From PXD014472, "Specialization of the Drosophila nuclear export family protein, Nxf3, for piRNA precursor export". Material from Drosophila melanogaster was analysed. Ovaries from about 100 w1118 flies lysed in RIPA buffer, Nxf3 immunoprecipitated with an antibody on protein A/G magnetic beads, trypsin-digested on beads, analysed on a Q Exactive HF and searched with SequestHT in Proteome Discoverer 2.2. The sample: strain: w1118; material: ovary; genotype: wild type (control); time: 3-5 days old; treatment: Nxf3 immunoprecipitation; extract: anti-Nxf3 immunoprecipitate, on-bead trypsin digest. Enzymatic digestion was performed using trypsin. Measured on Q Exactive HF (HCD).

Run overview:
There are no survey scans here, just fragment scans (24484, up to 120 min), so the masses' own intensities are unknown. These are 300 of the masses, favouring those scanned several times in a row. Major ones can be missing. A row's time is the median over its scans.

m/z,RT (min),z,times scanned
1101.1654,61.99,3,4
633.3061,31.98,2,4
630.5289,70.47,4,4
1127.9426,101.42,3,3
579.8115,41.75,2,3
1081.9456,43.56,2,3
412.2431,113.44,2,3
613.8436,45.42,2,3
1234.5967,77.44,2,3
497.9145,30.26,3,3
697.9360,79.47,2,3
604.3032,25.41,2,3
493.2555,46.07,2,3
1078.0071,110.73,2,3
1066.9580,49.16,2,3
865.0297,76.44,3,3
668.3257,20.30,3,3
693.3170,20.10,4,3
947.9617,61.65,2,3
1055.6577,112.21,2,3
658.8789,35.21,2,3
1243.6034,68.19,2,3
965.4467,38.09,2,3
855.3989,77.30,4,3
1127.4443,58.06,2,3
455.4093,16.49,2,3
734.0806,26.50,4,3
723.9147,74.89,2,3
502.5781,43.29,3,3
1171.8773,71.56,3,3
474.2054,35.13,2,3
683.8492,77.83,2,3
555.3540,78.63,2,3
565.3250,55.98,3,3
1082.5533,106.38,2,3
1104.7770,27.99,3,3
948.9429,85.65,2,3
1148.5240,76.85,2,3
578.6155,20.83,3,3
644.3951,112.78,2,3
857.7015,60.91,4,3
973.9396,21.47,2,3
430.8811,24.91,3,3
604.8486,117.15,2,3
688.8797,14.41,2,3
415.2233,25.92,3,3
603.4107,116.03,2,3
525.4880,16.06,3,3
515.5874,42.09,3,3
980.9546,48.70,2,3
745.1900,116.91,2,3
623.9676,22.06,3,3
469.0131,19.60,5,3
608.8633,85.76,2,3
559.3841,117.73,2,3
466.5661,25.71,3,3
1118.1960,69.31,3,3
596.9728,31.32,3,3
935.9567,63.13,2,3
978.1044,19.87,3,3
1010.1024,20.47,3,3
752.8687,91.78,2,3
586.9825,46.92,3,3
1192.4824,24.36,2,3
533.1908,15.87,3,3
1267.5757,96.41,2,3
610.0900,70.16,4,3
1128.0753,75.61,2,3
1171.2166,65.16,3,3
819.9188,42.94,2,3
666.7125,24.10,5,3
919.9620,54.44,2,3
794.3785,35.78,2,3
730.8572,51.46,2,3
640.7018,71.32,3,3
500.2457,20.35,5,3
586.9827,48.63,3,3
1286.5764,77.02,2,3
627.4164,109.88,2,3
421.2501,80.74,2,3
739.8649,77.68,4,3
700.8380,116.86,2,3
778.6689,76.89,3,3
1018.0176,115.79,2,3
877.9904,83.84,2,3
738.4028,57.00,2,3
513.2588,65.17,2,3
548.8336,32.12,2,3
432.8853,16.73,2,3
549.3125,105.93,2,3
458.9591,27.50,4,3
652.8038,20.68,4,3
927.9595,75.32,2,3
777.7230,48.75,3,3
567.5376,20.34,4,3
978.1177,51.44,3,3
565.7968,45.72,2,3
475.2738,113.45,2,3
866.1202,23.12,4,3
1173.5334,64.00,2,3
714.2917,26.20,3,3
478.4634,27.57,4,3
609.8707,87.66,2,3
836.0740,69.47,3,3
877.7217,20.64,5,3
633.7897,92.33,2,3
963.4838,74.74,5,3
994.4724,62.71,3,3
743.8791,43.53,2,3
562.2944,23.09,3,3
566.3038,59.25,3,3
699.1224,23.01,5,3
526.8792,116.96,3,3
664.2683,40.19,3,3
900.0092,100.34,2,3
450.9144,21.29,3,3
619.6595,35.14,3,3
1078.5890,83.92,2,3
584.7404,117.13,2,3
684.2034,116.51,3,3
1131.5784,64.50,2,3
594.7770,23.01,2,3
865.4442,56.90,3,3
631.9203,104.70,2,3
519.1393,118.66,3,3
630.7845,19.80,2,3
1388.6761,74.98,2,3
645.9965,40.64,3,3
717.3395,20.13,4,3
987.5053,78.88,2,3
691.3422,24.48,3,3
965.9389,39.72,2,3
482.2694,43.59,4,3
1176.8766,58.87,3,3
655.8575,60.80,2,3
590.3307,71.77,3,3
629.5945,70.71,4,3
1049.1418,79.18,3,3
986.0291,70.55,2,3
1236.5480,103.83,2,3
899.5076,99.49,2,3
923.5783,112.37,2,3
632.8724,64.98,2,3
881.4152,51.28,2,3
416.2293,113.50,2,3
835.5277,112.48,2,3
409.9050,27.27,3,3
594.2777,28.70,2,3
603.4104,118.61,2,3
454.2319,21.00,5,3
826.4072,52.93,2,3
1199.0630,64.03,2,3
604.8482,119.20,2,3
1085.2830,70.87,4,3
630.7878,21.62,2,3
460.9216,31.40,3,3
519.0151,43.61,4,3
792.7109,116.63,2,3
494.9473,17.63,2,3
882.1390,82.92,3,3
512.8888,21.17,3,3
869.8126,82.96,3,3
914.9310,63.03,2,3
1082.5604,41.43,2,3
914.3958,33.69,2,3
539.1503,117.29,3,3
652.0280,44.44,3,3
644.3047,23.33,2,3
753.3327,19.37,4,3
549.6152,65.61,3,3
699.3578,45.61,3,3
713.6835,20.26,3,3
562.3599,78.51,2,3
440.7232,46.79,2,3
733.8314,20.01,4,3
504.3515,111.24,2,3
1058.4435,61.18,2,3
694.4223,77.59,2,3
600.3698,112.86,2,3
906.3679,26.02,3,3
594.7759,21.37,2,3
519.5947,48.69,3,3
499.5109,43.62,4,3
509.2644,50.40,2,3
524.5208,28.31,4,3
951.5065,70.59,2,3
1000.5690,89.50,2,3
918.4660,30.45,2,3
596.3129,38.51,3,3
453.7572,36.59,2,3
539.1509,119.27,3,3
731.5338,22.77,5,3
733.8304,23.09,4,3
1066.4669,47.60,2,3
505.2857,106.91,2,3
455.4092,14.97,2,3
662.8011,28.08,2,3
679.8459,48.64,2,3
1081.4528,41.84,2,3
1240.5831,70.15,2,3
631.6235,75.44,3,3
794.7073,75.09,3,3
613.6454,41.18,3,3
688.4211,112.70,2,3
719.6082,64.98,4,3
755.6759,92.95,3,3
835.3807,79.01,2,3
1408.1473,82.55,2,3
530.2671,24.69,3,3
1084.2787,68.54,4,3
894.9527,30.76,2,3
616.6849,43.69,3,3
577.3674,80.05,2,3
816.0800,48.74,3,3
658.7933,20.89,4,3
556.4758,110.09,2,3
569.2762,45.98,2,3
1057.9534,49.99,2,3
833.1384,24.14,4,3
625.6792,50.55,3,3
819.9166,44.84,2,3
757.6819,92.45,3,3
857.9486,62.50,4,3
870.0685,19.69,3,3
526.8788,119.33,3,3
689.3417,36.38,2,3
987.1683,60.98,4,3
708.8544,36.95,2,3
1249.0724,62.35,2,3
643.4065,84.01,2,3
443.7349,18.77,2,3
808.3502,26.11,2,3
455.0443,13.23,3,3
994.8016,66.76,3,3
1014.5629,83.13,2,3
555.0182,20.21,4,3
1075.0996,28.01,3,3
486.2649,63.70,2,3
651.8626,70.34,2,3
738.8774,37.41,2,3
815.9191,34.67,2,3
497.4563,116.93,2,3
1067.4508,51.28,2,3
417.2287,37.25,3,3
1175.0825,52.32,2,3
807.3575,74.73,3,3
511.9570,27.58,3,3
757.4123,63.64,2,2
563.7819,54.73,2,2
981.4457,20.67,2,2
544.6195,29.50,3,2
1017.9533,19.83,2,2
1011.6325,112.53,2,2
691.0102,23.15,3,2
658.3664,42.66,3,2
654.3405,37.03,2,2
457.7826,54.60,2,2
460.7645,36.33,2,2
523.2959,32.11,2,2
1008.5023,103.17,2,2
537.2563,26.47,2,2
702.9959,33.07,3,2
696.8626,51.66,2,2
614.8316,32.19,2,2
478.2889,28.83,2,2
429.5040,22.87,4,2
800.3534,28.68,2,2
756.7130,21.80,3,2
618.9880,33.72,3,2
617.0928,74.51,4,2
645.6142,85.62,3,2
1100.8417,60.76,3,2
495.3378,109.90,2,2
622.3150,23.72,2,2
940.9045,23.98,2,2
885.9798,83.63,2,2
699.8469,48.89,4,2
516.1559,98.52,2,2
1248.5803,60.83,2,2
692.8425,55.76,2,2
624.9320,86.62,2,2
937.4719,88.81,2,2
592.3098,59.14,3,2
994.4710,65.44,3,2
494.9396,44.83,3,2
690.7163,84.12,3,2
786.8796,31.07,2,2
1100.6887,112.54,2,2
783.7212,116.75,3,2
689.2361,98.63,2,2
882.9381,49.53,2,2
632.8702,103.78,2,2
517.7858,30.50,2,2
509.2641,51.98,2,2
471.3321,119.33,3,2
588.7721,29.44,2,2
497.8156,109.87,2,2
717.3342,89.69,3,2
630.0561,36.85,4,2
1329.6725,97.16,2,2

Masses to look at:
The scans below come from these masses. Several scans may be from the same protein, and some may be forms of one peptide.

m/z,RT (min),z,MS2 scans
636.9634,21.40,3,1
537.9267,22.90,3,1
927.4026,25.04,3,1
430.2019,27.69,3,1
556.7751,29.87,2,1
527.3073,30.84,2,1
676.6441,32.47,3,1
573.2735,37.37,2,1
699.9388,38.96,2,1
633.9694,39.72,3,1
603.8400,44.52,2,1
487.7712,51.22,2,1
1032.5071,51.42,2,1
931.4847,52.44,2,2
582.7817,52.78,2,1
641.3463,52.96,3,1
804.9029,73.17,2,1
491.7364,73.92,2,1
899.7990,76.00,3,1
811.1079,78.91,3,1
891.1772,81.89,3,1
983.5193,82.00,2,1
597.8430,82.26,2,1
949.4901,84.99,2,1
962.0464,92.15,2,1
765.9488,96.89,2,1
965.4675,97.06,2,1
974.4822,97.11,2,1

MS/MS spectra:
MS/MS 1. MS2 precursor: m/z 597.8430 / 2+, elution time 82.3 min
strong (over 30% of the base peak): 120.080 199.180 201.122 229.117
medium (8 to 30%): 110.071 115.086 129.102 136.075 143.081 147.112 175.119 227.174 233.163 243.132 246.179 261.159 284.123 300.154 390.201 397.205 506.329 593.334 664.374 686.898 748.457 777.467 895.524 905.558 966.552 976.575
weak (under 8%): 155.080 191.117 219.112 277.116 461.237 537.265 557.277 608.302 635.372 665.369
Explained peaks:
147.11  y1 +K
246.18  y2 +V
506.33  y4 +FI
635.37  y5 +E
748.46  y6 +L
895.52  y7 +F
966.55  y8 +A
229.12  b2 +DL
300.15  b3 +A
129.10  y1-H2O
201.12  a2
191.12  int AF-CO
219.11  int AF
233.16  int FL-CO
243.13  int LE
261.16  int FL
277.12  int EF
390.20  int FLE
461.24  int AFLE
537.27  int FLEF
120.08  immonium F
Possible identities:
#1 DLAFLEFIVK: 0.99
Protein: LD47550p (Dmel\CG1671, Q7JQT9)

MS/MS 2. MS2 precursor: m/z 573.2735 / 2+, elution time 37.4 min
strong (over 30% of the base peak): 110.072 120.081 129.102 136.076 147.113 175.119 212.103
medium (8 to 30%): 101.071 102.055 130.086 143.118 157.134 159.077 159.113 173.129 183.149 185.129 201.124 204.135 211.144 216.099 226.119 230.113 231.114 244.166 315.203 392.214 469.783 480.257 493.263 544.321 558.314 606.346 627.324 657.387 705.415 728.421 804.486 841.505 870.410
Explained peaks:
175.12  y1 +R
480.26  y4 +YAA
627.32  y5 +F
870.41  y7 +NE
101.07  a1
102.06  immonium E
120.08  immonium F
136.08  immonium Y
Possible identities:
#1 QFNEFYAAR: 0.98
Protein: Cullin homolog 1 (Cul1, Q24311)
Likely interfering peptide: ASAIVVITTSGK, 2+, precursor 573.84. Ions: y1 147.11, b2 159.08, y2 204.14, b3 230.11, y4 392.21, y5 493.26, y6 606.35, y7 705.42, y8 804.49

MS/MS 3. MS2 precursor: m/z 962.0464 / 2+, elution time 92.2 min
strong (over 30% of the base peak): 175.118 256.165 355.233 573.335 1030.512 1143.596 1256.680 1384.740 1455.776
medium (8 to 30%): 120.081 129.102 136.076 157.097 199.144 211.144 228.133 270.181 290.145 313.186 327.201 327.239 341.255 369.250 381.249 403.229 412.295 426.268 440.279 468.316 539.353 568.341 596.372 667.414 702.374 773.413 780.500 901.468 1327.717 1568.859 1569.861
Explained peaks:
175.12  y1 +R
290.15  y2 +D
403.23  y3 +I
573.34  y5 +GL
702.37  y6 +E
773.41  y7 +A
901.47  y8 +Q
1030.51  y9 +E
1143.60  y10 +L
1256.68  y11 +L
1327.72  y12 +A
1384.74  y13 +G
1455.78  y14 +A
1568.86  y15 +L
157.10  b2 +GV
256.17  b3 +V
355.23  b4 +V
468.32  b5 +L
539.35  b6 +A
596.37  b7 +G
667.41  b8 +A
780.50  b9 +L
129.10  a2
327.24  a4
199.14  int VV
313.19  int LAGA
1569.86  y15 isotope
Possible identities:
#1 GVVVLAGALLEQAEGLIDR: 0.99
Protein: T-complex protein 1 subunit epsilon (CCT5, Q7KKI0)

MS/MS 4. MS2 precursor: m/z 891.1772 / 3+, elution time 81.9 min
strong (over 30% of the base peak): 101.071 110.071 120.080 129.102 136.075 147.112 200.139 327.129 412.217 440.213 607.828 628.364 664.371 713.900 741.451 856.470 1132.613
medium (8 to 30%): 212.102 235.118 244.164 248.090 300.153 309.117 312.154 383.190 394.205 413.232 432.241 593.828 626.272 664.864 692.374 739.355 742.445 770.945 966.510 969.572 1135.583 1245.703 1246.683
Explained peaks:
147.11  y1 +K
432.24  y4 +DAV
628.36  y6 +PV
741.45  y7 +L
856.47  y8 +D
969.57  y9 +L
1132.61  y10 +Y
1245.70  y11 +I
327.13  b3 +[Gln->pyro-Glu]-QNT
440.21  b4 +I
626.27  b6 +GE
739.36  b7 +L
607.83  b11++
664.37  b12++ +L
713.90  b13++ +V
129.10  y1-H2O
309.12  b3-H2O
412.22  a4
235.12  int PH
300.15  int IGE
312.15  int PVD
383.19  int PVDA
101.07  immonium Q
110.07  immonium H
136.08  immonium Y
Possible identities:
#1 [Gln->pyro-Glu]-QNTIGELLKPHLVIYLDLPVDAVK: 0.99
Protein: NADH dehydrogenase [ubiquinone] 1 alpha subcomplex subunit 10, mitochondrial (ND-42, P91929)

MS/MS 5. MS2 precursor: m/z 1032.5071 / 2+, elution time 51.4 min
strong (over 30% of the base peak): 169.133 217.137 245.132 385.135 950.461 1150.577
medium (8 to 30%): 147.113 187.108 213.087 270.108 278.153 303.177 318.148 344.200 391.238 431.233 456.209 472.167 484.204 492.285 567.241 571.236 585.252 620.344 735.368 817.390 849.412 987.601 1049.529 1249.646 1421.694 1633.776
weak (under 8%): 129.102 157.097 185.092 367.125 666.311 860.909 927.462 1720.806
Explained peaks:
147.11  y1 +K
278.15  y2 +M
391.24  y3 +I
492.29  y4 +T
620.34  y6 +GA
735.37  y7 +D
849.41  y8 +N
950.46  y9 +T
1049.53  y10 +V
1150.58  y11 +T
1249.65  y12 +V
1421.69  y14 +GD
1633.78  y16 +PD
817.39  y16++
1720.81  y17 +S
860.91  y17++
245.13  b2 +IM
344.20  b3 +V
431.23  b4 +S
129.10  y1-H2O
217.14  a2
157.10  int SP-CO
185.09  int SP
187.11  int VS
213.09  int PD
270.11  int PDG
318.15  int MVS
385.14  int PDGD
484.20  int PDGDV
585.25  int PDGDVT
Possible identities:
#1 IMVSPDGDVTVTNDGATIMK: 0.99
Protein: T-complex protein 1 subunit epsilon (CCT5, Q7KKI0)

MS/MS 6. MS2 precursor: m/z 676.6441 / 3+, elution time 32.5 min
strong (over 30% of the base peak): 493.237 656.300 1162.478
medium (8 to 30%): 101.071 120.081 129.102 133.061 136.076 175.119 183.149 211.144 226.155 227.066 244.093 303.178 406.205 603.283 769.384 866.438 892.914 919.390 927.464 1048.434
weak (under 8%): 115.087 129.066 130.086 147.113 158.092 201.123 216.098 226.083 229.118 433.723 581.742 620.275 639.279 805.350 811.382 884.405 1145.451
Explained peaks:
175.12  y1 +R
406.21  y4 +SSG
493.24  y5 +S
656.30  y6 +Y
769.38  y7 +L
866.44  y8 +P
433.72  y8++
811.38  y15++
892.91  y16++ +Y
244.09  b2 +DQ
620.28  b5 +YGR
1048.43  b9
1162.48  b10 +N
581.74  b10++
158.09  y1-NH3
639.28  y6-NH3
884.41  y16-NH3++
226.08  b2-H2O
227.07  b2-NH3
1145.45  b10-NH3
216.10  a2
183.15  int PL-CO
211.14  int PL
101.07  immonium Q
136.08  immonium Y
Possible identities:
#1 DQYGRPSEDNPLYSSSGR: 0.98
Protein: RE70333p (cg1316, Q9VZE4)

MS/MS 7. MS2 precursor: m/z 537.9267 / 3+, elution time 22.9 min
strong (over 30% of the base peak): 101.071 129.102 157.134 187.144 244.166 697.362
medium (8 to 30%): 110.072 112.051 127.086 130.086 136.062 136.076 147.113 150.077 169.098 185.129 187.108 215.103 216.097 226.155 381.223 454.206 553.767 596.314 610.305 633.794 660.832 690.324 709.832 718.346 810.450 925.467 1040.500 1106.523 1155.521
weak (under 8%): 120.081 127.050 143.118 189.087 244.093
Explained peaks:
147.11  y1 +K
244.17  y2 +P
381.22  y3 +H
596.31  y5 +SQ
697.36  y6 +T
810.45  y7 +L
925.47  y8 +D
1040.50  y9 +D
1155.52  y10 +D
185.13  b2 +AL
129.10  y1-H2O
130.09  y1-NH3
226.16  y2-H2O
157.13  a2
189.09  int TS
216.10  int SQ
244.09  int QD
454.21  int TSQH
101.07  immonium Q
110.07  immonium H
Possible identities:
#1 ALGSQDDDLTSQHPK: 0.99
Protein: COP9 signalosome complex subunit 3 (CSN3, Q8SYG2)

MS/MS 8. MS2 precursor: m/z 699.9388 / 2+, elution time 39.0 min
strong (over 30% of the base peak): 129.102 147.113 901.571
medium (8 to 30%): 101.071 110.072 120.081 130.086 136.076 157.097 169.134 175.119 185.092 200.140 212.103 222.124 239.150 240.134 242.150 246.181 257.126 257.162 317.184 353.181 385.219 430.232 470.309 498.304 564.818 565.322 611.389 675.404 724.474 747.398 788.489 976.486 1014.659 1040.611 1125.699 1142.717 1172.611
Explained peaks:
147.11  y1 +K
246.18  y2 +V
675.40  y6
788.49  y7 +L
901.57  y8 +L
1014.66  y9 +I
1142.72  y10 +Q
257.16  b2 +KQ
385.22  b3 +Q
498.30  b4 +I
611.39  b5 +L
724.47  b6 +L
1040.61  b9 +STQ
129.10  y1-H2O
130.09  y1-NH3
1125.70  y10-NH3
239.15  b2-H2O
240.13  b2-NH3
470.31  a4
242.15  int QI
257.13  int QQ
430.23  int LSTQ
101.07  immonium Q
Possible identities:
#1 KQQILLSTQLVK: 0.99
Protein: T-complex protein 1 subunit epsilon (CCT5, Q7KKI0)

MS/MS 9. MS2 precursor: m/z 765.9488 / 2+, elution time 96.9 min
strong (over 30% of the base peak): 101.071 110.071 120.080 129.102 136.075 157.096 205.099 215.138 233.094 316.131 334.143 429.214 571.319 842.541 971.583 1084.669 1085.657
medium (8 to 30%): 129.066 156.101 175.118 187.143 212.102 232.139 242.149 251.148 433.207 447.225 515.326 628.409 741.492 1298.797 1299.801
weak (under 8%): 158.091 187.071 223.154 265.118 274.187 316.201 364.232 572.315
Explained peaks:
175.12  y1 +R
274.19  y2 +V
515.33  y4 +QL
628.41  y5 +L
741.49  y6 +L
842.54  y7 +T
971.58  y8 +E
1084.67  y9 +I
1298.80  y11 +TL
233.09  b2 +TM
334.14  b3 +T
447.23  b4 +L
158.09  y1-NH3
316.13  b3-H2O
429.21  b4-H2O
205.10  a2
187.14  int TL-CO
215.14  int TL
242.15  int LQ
101.07  immonium Q
Possible identities:
#1 TMTLIETLLQLVR: 0.99
Protein: Probable RNA helicase armi (armi, Q6J5K9)

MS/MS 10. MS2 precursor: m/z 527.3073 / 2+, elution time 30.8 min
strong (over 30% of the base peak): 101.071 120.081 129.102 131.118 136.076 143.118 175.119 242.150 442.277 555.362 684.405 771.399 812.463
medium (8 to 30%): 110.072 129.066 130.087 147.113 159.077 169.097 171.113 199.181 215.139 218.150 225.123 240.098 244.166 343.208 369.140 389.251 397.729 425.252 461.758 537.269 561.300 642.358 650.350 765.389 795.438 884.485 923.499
Explained peaks:
175.12  y1 +R
442.28  y4 +PAV
555.36  y5 +L
684.41  y6 +E
812.46  y7 +Q
242.15  b2 +LQ
425.25  y4-NH3
795.44  y7-NH3
397.73  y7-H2O++
923.50  y8-NH3
461.76  y8-H2O++
225.12  b2-NH3
143.12  int AV-CO
169.10  int PA
171.11  int AV
101.07  immonium Q
Possible identities:
#1 LQQELPAVR: 0.99
Protein: T-complex protein 1 subunit epsilon (CCT5, Q7KKI0)

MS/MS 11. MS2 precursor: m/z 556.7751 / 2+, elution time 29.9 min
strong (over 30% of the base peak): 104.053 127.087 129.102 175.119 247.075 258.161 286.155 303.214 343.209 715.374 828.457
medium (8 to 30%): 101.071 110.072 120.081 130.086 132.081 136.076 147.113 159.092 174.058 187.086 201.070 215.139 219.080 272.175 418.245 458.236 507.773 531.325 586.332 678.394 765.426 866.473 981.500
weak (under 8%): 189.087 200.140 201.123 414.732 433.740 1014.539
Explained peaks:
175.12  y1 +R
303.21  y2 +K
418.25  y3 +D
531.33  y4 +I
678.39  y5 +F
765.43  y6 +S
866.47  y7 +T
433.74  y7++
981.50  y8 +D
247.08  b2 +MD
219.08  a2
104.05  immonium M
120.08  immonium F
Possible identities:
#1 MDTSFIDKR: 0.99
Protein: RE70333p (cg1316, Q9VZE4)

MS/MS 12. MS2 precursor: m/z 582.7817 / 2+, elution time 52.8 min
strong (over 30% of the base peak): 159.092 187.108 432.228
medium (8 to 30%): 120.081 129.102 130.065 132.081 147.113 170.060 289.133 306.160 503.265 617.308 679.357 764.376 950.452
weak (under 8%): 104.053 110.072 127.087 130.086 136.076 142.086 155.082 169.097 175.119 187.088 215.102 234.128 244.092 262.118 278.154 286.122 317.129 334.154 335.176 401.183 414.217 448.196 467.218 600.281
Explained peaks:
147.11  y1 +K
278.15  y2 +M
335.18  y3 +G
432.23  y4 +P
503.27  y5 +A
617.31  y6 +N
764.38  y7 +F
950.45  y8 +W
215.10  b2 +DV
401.18  b3 +W
129.10  y1-H2O
130.09  y1-NH3
414.22  y4-H2O
600.28  y6-NH3
467.22  y8-NH3++
187.11  a2
127.09  int PG-CO
155.08  int PG
169.10  int AP
262.12  int FN
286.12  int PGM
306.16  int WF-CO
334.15  int WF
448.20  int WFN
104.05  immonium M
120.08  immonium F
159.09  immonium W
Possible identities:
#1 DVWFNAPGMK: 0.99
Protein: NADH dehydrogenase [ubiquinone] 1 alpha subcomplex subunit 10, mitochondrial (ND-42, P91929)

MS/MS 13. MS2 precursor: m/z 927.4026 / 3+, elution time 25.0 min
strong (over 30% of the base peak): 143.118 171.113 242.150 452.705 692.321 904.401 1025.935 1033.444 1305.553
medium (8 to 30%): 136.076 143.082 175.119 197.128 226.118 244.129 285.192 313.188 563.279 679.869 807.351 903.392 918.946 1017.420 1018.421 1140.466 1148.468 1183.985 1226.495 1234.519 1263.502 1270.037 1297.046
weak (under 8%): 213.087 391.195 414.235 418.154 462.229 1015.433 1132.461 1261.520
Explained peaks:
175.12  y1 +R
391.20  y3 +SE
462.23  y4 +A
563.28  y5 +T
692.32  y6 +E
807.35  y7 +D
904.40  y8 +P
452.71  y8++
1033.44  y9 +E
1148.47  y10 +D
1263.50  y11 +D
1025.94  y17++
1140.47  y19++ +ND
1183.99  y20++ +S
1234.52  y21++ +T
1270.04  y22++ +A
1305.55  y23++ +A
171.11  b2 +AV
242.15  b3 +A
313.19  b4 +A
414.24  b5 +T
1015.43  y9-H2O
1017.42  y17-NH3++
1261.52  y22-NH3++
143.12  a2
285.19  a4
143.08  int AA
213.09  int DP
226.12  int PQ
244.13  int AAT
418.15  int TSND
136.08  immonium Y
Possible identities:
#1 AVAATSNDPQRENYDDEPDETASER: 0.99
Protein: Mitochondrial import receptor subunit TOM22 homolog (mge, Q9VZL1)

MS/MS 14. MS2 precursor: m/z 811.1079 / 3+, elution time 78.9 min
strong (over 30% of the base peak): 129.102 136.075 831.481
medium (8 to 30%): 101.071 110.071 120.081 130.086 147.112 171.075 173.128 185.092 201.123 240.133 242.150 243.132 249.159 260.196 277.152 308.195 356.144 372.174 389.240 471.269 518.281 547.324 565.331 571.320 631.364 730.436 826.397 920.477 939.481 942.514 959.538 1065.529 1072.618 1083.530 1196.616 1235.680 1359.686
Explained peaks:
147.11  y1 +K
260.20  y2 +L
389.24  y3 +E
518.28  y4 +E
631.36  y5 +L
730.44  y6 +V
831.48  y7 +T
959.54  y8 +Q
1072.62  y9 +L
1235.68  y10 +Y
565.33  b5
920.48  b8 +PEE
1083.53  b9 +Y
1196.62  b10 +I
1359.69  b11 +Y
129.10  y1-H2O
130.09  y1-NH3
942.51  y8-NH3
471.27  y8-H2O++
240.13  b2-H2O
547.32  b5-H2O
1065.53  b9-H2O
173.13  int TV-CO
201.12  int TV
242.15  int LQ
243.13  int LE
249.16  int YI-CO
277.15  int YI
308.20  int PPL
356.14  int PEE
372.17  int LEE
101.07  immonium Q
136.08  immonium Y
Possible identities:
#1 EKPPLPEEYIYLQTVLEELK: 0.99
Protein: Protein transport protein Sec31A (Sec31, A0A0B4LEZ1)

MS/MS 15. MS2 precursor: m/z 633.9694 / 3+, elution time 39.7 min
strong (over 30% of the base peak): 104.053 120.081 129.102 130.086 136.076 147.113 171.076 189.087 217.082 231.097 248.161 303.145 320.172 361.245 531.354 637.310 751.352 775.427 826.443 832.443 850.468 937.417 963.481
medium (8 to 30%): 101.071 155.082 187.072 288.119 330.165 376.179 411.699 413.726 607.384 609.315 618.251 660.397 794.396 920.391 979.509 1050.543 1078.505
Explained peaks:
147.11  y1 +K
248.16  y2 +T
361.25  y3 +L
531.35  y5 +GL
660.40  y6 +E
775.43  y7 +D
832.44  y8 +G
963.48  y9 +M
1078.51  y10 +D
320.17  b2 +YR
637.31  b5 +PGY
751.35  b6 +N
376.18  b6++
411.70  b7++ +A
937.42  b8 +D
129.10  y1-H2O
130.09  y1-NH3
303.15  b2-NH3
920.39  b8-NH3
609.32  a5
155.08  int PG
187.07  int AD
618.25  int PGYNAD
104.05  immonium M
136.08  immonium Y
Possible identities:
#1 YRPGYNADMGDEGLLTK: 0.99
Protein: NADH dehydrogenase [ubiquinone] 1 alpha subcomplex subunit 10, mitochondrial (ND-42, P91929)

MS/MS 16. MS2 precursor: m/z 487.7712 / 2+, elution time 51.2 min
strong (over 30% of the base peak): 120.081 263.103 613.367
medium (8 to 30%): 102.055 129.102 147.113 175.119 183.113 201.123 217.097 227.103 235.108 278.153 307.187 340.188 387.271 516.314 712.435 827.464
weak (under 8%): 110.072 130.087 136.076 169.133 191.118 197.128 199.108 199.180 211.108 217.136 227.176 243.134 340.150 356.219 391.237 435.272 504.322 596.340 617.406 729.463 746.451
Explained peaks:
175.12  y1 +R
387.27  y3 +LV
516.31  y4 +E
613.37  y5 +P
307.19  y5++
712.44  y6 +V
827.46  y7 +D
263.10  b2 +FD
596.34  y5-NH3
235.11  a2
169.13  int VP-CO
197.13  int VP
199.11  int PE-CO
227.10  int PE
243.13  int EL
340.19  int PEL
102.06  immonium E
120.08  immonium F
Possible identities:
#1 FDVPELVR: 0.99
Protein: NADH dehydrogenase [ubiquinone] 1 alpha subcomplex subunit 10, mitochondrial (ND-42, P91929)
Likely interfering peptide: EVELLIMK, 2+, precursor 487.79. Ions: y1 147.11, y2 278.15, y3 391.24, y4 504.32, y5 617.41, y6 746.45

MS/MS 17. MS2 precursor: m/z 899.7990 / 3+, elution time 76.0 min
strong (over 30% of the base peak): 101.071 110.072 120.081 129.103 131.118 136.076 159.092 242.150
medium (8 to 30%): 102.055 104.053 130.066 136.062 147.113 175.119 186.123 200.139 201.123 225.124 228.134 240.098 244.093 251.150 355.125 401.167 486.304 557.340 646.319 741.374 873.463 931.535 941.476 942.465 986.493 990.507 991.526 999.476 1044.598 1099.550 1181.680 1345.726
Explained peaks:
175.12  y1 +R
486.30  y4 +PIT
557.34  y5 +A
931.54  y8 +NFL
1181.68  y10 +HL
242.15  b2 +IQ
186.12  y3-H2O++
225.12  b2-NH3
200.14  int LN-CO
228.13  int LN
244.09  int QD
251.15  int HL
101.07  immonium Q
110.07  immonium H
120.08  immonium F
136.08  immonium Y
Possible identities:
#1 IQQDFSSGLYDVYHLNFLAPITR: 0.90
Protein: Protein sly1 homolog (Slh, Q24179)

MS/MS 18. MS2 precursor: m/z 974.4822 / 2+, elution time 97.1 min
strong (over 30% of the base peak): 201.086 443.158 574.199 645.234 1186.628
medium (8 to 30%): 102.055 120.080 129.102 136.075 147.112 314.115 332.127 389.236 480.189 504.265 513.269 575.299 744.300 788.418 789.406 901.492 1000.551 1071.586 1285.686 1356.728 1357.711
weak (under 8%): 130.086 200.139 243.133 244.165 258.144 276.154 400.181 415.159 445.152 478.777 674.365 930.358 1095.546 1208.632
Explained peaks:
147.11  y1 +K
276.15  y2 +E
389.24  y3 +I
504.27  y4 +D
575.30  y5 +A
674.37  y6 +V
788.42  y7 +N
901.49  y8 +L
1000.55  y9 +V
1071.59  y10 +A
1186.63  y11 +D
1285.69  y12 +V
1356.73  y13 +A
332.13  b3 +Q[Deamidated]MA
129.10  y1-H2O
130.09  y1-NH3
258.14  y2-H2O
314.12  b3-H2O
443.16  b4-H2O
574.20  b5-H2O
645.23  b6-H2O
744.30  b7-H2O
930.36  b9-H2O
102.06  a1
201.09  int AE
243.13  int IE
400.18  int NVAD
Possible identities:
#1 Q[Deamidated]MAEMAVDAVLNVADIEK: 0.80
#2 QMAEMAVDAVLNVADIEK picked at isotope +1: 0.05
The 1 Da shift has two readings: isotope or deamidation.
Protein: T-complex protein 1 subunit epsilon (CCT5, Q7KKI0)

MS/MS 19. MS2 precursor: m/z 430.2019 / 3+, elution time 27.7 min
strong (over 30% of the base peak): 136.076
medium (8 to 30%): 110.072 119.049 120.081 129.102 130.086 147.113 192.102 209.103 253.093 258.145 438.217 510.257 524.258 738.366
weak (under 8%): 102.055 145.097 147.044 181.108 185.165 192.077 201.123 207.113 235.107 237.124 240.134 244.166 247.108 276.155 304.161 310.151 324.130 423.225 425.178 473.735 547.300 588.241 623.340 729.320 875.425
Explained peaks: none
Possible identities: no peptide assigned

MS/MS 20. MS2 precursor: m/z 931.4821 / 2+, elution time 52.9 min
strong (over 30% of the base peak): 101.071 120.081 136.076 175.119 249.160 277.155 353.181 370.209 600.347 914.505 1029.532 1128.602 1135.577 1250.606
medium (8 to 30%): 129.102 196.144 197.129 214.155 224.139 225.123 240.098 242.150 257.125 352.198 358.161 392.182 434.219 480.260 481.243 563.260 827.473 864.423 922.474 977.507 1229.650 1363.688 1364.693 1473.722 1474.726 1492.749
Explained peaks: none
Possible identities: unidentified

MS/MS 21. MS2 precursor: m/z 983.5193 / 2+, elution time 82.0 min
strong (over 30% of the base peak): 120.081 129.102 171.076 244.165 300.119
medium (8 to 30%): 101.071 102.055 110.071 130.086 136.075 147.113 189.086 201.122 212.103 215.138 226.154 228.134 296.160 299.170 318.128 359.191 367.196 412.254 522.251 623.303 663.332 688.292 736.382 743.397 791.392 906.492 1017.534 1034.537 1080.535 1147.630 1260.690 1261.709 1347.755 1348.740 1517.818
Explained peaks:
147.11  y1 +K
244.17  y2 +P
359.19  y3 +D
522.25  y4 +Y
623.30  y5 +T
736.38  y6 +L
906.49  y8 +GL
1034.54  y9 +Q
1147.63  y10 +L
1347.76  y12 +SL
189.09  b2 +TS
318.13  b3 +E
129.10  y1-H2O
130.09  y1-NH3
226.15  y2-H2O
1017.53  y9-NH3
171.08  b2-H2O
300.12  b3-H2O
688.29  b7-H2O
201.12  int LS
215.14  int LT
299.17  int LQG
412.25  int LLQG
101.07  immonium Q
102.06  immonium E
136.08  immonium Y
Possible identities:
#1 TSEMGLSLLQGLLTYDPK: 0.99
Protein: Serine/threonine-protein kinase PITSLRE (Pitslre, Q9VPC0)

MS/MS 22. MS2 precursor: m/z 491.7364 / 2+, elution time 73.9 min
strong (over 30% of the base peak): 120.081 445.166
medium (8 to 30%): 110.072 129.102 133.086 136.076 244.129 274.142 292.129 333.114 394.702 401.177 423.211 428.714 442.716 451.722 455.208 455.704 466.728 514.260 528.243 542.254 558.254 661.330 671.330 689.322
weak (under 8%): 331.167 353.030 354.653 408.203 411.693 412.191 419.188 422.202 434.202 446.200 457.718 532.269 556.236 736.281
Explained peaks: none
Possible identities: unidentified

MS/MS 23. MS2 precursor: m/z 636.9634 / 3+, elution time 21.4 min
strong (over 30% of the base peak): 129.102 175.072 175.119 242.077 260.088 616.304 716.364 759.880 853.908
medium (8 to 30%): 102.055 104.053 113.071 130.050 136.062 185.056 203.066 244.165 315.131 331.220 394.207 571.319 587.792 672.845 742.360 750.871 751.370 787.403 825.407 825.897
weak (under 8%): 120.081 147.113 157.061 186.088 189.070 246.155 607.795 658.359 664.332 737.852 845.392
Explained peaks:
175.12  y1 +R
331.22  y2 +R
658.36  y5 +TPE
787.40  y6 +E
394.21  y6++
587.79  y10++
616.30  y11++ +G
672.85  y12++ +L
716.36  y13++ +S
759.88  y14++ +S
825.41  y15++ +M
853.91  y16++ +G
203.07  b2 +DS
260.09  b3 +G
607.80  y11-NH3++
664.33  y12-NH3++
750.87  y14-H2O++
751.37  y14-NH3++
845.39  y16-NH3++
185.06  b2-H2O
242.08  b3-H2O
175.07  a2
189.07  int GM
102.06  immonium E
104.05  immonium M
Possible identities:
#1 DSGMSSLGGSKDETPERR: 0.99
Protein: Mitochondrial import receptor subunit TOM22 homolog (mge, Q9VZL1)

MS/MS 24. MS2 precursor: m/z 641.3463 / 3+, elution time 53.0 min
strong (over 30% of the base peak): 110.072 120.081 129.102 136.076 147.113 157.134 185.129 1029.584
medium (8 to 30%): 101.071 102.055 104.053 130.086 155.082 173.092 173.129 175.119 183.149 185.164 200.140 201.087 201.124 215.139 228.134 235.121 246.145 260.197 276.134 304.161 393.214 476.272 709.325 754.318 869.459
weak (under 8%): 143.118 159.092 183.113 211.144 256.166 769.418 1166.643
Explained peaks:
147.11  y1 +K
260.20  y2 +L
476.27  y4 +SE
1029.58  y9
1166.64  y10 +H
769.42  y14++
869.46  y16++ +AE
185.13  b2 +AL
256.17  b3 +A
129.10  y1-H2O
130.09  y1-NH3
157.13  a2
173.09  int AE-CO
173.13  int LS-CO
183.11  int LS-H2O
183.15  int PI-CO
201.09  int AE
201.12  int LS
211.14  int PI
215.14  int TL
235.12  int HP
102.06  immonium E
110.07  immonium H
Possible identities:
#1 ALAENSGLHPIETLSELK: 0.90
Protein: T-complex protein 1 subunit epsilon (CCT5, Q7KKI0)

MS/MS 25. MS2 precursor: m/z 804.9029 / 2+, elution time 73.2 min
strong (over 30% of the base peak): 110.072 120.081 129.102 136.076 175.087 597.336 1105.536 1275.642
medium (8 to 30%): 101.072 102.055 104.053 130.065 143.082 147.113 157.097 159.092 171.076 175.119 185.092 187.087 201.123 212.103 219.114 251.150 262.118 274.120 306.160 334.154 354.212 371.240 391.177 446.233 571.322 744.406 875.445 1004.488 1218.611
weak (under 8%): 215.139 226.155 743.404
Explained peaks:
175.12  y1 +R
371.24  y3 +PV
597.34  y5 +PE
744.41  y6 +F
875.45  y7 +M
1004.49  y8 +E
1105.54  y9 +T
1218.61  y10 +L
1275.64  y11 +G
334.15  b2 +FW
391.18  b3 +G
354.21  y3-NH3
306.16  a2
215.14  int LT
102.06  immonium E
104.05  immonium M
120.08  immonium F
159.09  immonium W
Possible identities:
#1 FWGLTEMFPEPVR: 0.99
Protein: Mitochondrial import receptor subunit TOM22 homolog (mge, Q9VZL1)

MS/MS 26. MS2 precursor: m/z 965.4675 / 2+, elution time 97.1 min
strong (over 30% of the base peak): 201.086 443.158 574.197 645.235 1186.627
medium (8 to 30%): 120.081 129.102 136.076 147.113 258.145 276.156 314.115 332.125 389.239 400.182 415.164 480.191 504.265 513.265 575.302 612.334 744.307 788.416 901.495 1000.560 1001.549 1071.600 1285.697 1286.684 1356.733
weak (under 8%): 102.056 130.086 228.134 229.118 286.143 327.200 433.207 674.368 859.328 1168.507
Explained peaks:
147.11  y1 +K
276.16  y2 +E
389.24  y3 +I
504.27  y4 +D
575.30  y5 +A
674.37  y6 +V
788.42  y7 +N
901.50  y8 +L
1000.56  y9 +V
1071.60  y10 +A
1186.63  y11 +D
1285.70  y12 +V
1356.73  y13 +A
314.12  b3 +[Gln->pyro-Glu]-QMA
443.16  b4 +E
574.20  b5 +M
645.24  b6 +A
744.31  b7 +V
859.33  b8 +D
129.10  y1-H2O
130.09  y1-NH3
258.15  y2-H2O
415.16  a4
201.09  int AE
228.13  int LN
229.12  int DI
327.20  int VLN
332.13  int MAE
400.18  int NVAD
102.06  immonium E
Possible identities:
#1 [Gln->pyro-Glu]-QMAEMAVDAVLNVADIEK: 0.99
Protein: T-complex protein 1 subunit epsilon (CCT5, Q7KKI0)

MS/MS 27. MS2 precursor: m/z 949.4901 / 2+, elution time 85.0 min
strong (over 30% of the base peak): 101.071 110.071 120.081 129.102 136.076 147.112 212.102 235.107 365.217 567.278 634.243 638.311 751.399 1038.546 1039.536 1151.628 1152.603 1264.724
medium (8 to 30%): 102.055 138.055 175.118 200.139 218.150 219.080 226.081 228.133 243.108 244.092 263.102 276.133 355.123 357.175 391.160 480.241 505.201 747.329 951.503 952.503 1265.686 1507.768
Explained peaks:
147.11  y1 +K
218.15  y2 +A
365.22  y3 +F
480.24  y4 +D
567.28  y5 +S
638.31  y6 +A
751.40  y7 +L
951.50  y9 +SI
1038.55  y10 +S
1151.63  y11 +L
1264.72  y12 +L
263.10  b2 +DF
391.16  b3 +Q
505.20  b4 +N
634.24  b5 +E
747.33  b6 +L
129.10  y1-H2O
200.14  y2-H2O
235.11  a2
226.08  int NE-H2O
243.11  int QN
244.09  int NE
276.13  int FQ
357.18  int NEL
101.07  immonium Q
102.06  immonium E
120.08  immonium F
952.50  y9 isotope
Possible identities:
#1 DFQNELLSSILASDFAK: 0.90
Protein: Putative tRNA pseudouridine synthase Pus10 (Pus10, Q9VPK7)

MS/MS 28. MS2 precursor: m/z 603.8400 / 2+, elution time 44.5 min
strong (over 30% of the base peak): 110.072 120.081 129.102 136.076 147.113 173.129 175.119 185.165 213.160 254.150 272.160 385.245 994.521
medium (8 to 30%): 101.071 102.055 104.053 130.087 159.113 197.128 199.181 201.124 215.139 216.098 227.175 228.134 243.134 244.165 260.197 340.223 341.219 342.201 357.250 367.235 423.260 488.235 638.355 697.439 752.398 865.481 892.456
Explained peaks:
147.11  y1 +K
260.20  y2 +L
423.26  y3 +Y
638.36  y5 +SQ
752.40  y6 +N
865.48  y7 +L
994.52  y8 +E
213.16  b2 +VL
342.20  b3 +E
129.10  y1-H2O
130.09  y1-NH3
185.17  a2
101.07  immonium Q
102.06  immonium E
136.08  immonium Y
Possible identities:
#1 VLELNSQYLK: 0.99
Protein: RE69804p (Tpr2, Q8IGL2)

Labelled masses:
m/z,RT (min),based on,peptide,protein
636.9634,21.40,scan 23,DSGMSSLGGSKDETPERR,mge
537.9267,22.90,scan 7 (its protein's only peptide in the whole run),ALGSQDDDLTSQHPK,CSN3 (rests on one peptide)
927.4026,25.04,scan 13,AVAATSNDPQRENYDDEPDETASER,mge
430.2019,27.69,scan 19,unassigned,-
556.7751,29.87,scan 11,MDTSFIDKR,RE70333p (Q9VZE4)
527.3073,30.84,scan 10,LQQELPAVR,CCT5
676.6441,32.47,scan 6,DQYGRPSEDNPLYSSSGR,RE70333p (Q9VZE4)
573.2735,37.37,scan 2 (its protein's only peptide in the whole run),QFNEFYAAR,Cul1 (rests on one peptide)
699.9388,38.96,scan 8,KQQILLSTQLVK,CCT5
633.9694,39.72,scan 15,YRPGYNADMGDEGLLTK,ND-42
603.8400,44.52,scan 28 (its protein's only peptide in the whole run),VLELNSQYLK,Tpr2 (rests on one peptide)
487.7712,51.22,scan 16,FDVPELVR,ND-42
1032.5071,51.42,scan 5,IMVSPDGDVTVTNDGATIMK,CCT5
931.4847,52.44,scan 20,unassigned,-
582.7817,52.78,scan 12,DVWFNAPGMK,ND-42
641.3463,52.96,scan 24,ALAENSGLHPIETLSELK,CCT5
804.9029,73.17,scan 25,FWGLTEMFPEPVR,mge
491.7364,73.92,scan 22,unassigned,-
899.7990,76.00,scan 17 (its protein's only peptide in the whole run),IQQDFSSGLYDVYHLNFLAPITR,Slh (rests on one peptide)
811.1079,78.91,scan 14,EKPPLPEEYIYLQTVLEELK,Sec31
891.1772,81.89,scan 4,[Gln->pyro-Glu]-QNTIGELLKPHLVIYLDLPVDAVK,ND-42
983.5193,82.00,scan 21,TSEMGLSLLQGLLTYDPK,Pitslre
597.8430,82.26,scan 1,DLAFLEFIVK,LD47550p (Q7JQT9)
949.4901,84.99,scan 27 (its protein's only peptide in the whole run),DFQNELLSSILASDFAK,Pus10 (rests on one peptide)
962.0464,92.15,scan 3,GVVVLAGALLEQAEGLIDR,CCT5
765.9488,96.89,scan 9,TMTLIETLLQLVR,armi
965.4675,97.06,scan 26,[Gln->pyro-Glu]-QMAEMAVDAVLNVADIEK,CCT5
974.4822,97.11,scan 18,Q[Deamidated]MAEMAVDAVLNVADIEK (uncertain),CCT5

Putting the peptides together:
- Scans 3, 5, 8, 10, 18, 24 and 26: 6 peptides of T-complex protein 1 subunit epsilon (CCT5, Q7KKI0). These scans cover residues 61-80, 109-127, 185-202, 316-324, 462-479 and 515-526 of its 542 residues.
- Scans 4, 12, 15 and 16: 4 peptides of NADH dehydrogenase [ubiquinone] 1 alpha subcomplex subunit 10, mitochondrial (ND-42, P91929). These scans cover residues 220-243, 355-362 and 372-398 of its 407 residues.
- Scans 6 and 11: 2 peptides of RE70333p (cg1316, Q9VZE4). These scans cover residues 203-220 and 348-356 of its 470 residues.
- Scans 13, 23 and 25: 3 peptides of Mitochondrial import receptor subunit TOM22 homolog (mge, Q9VZL1). These scans cover residues 13-68 of its 148 residues.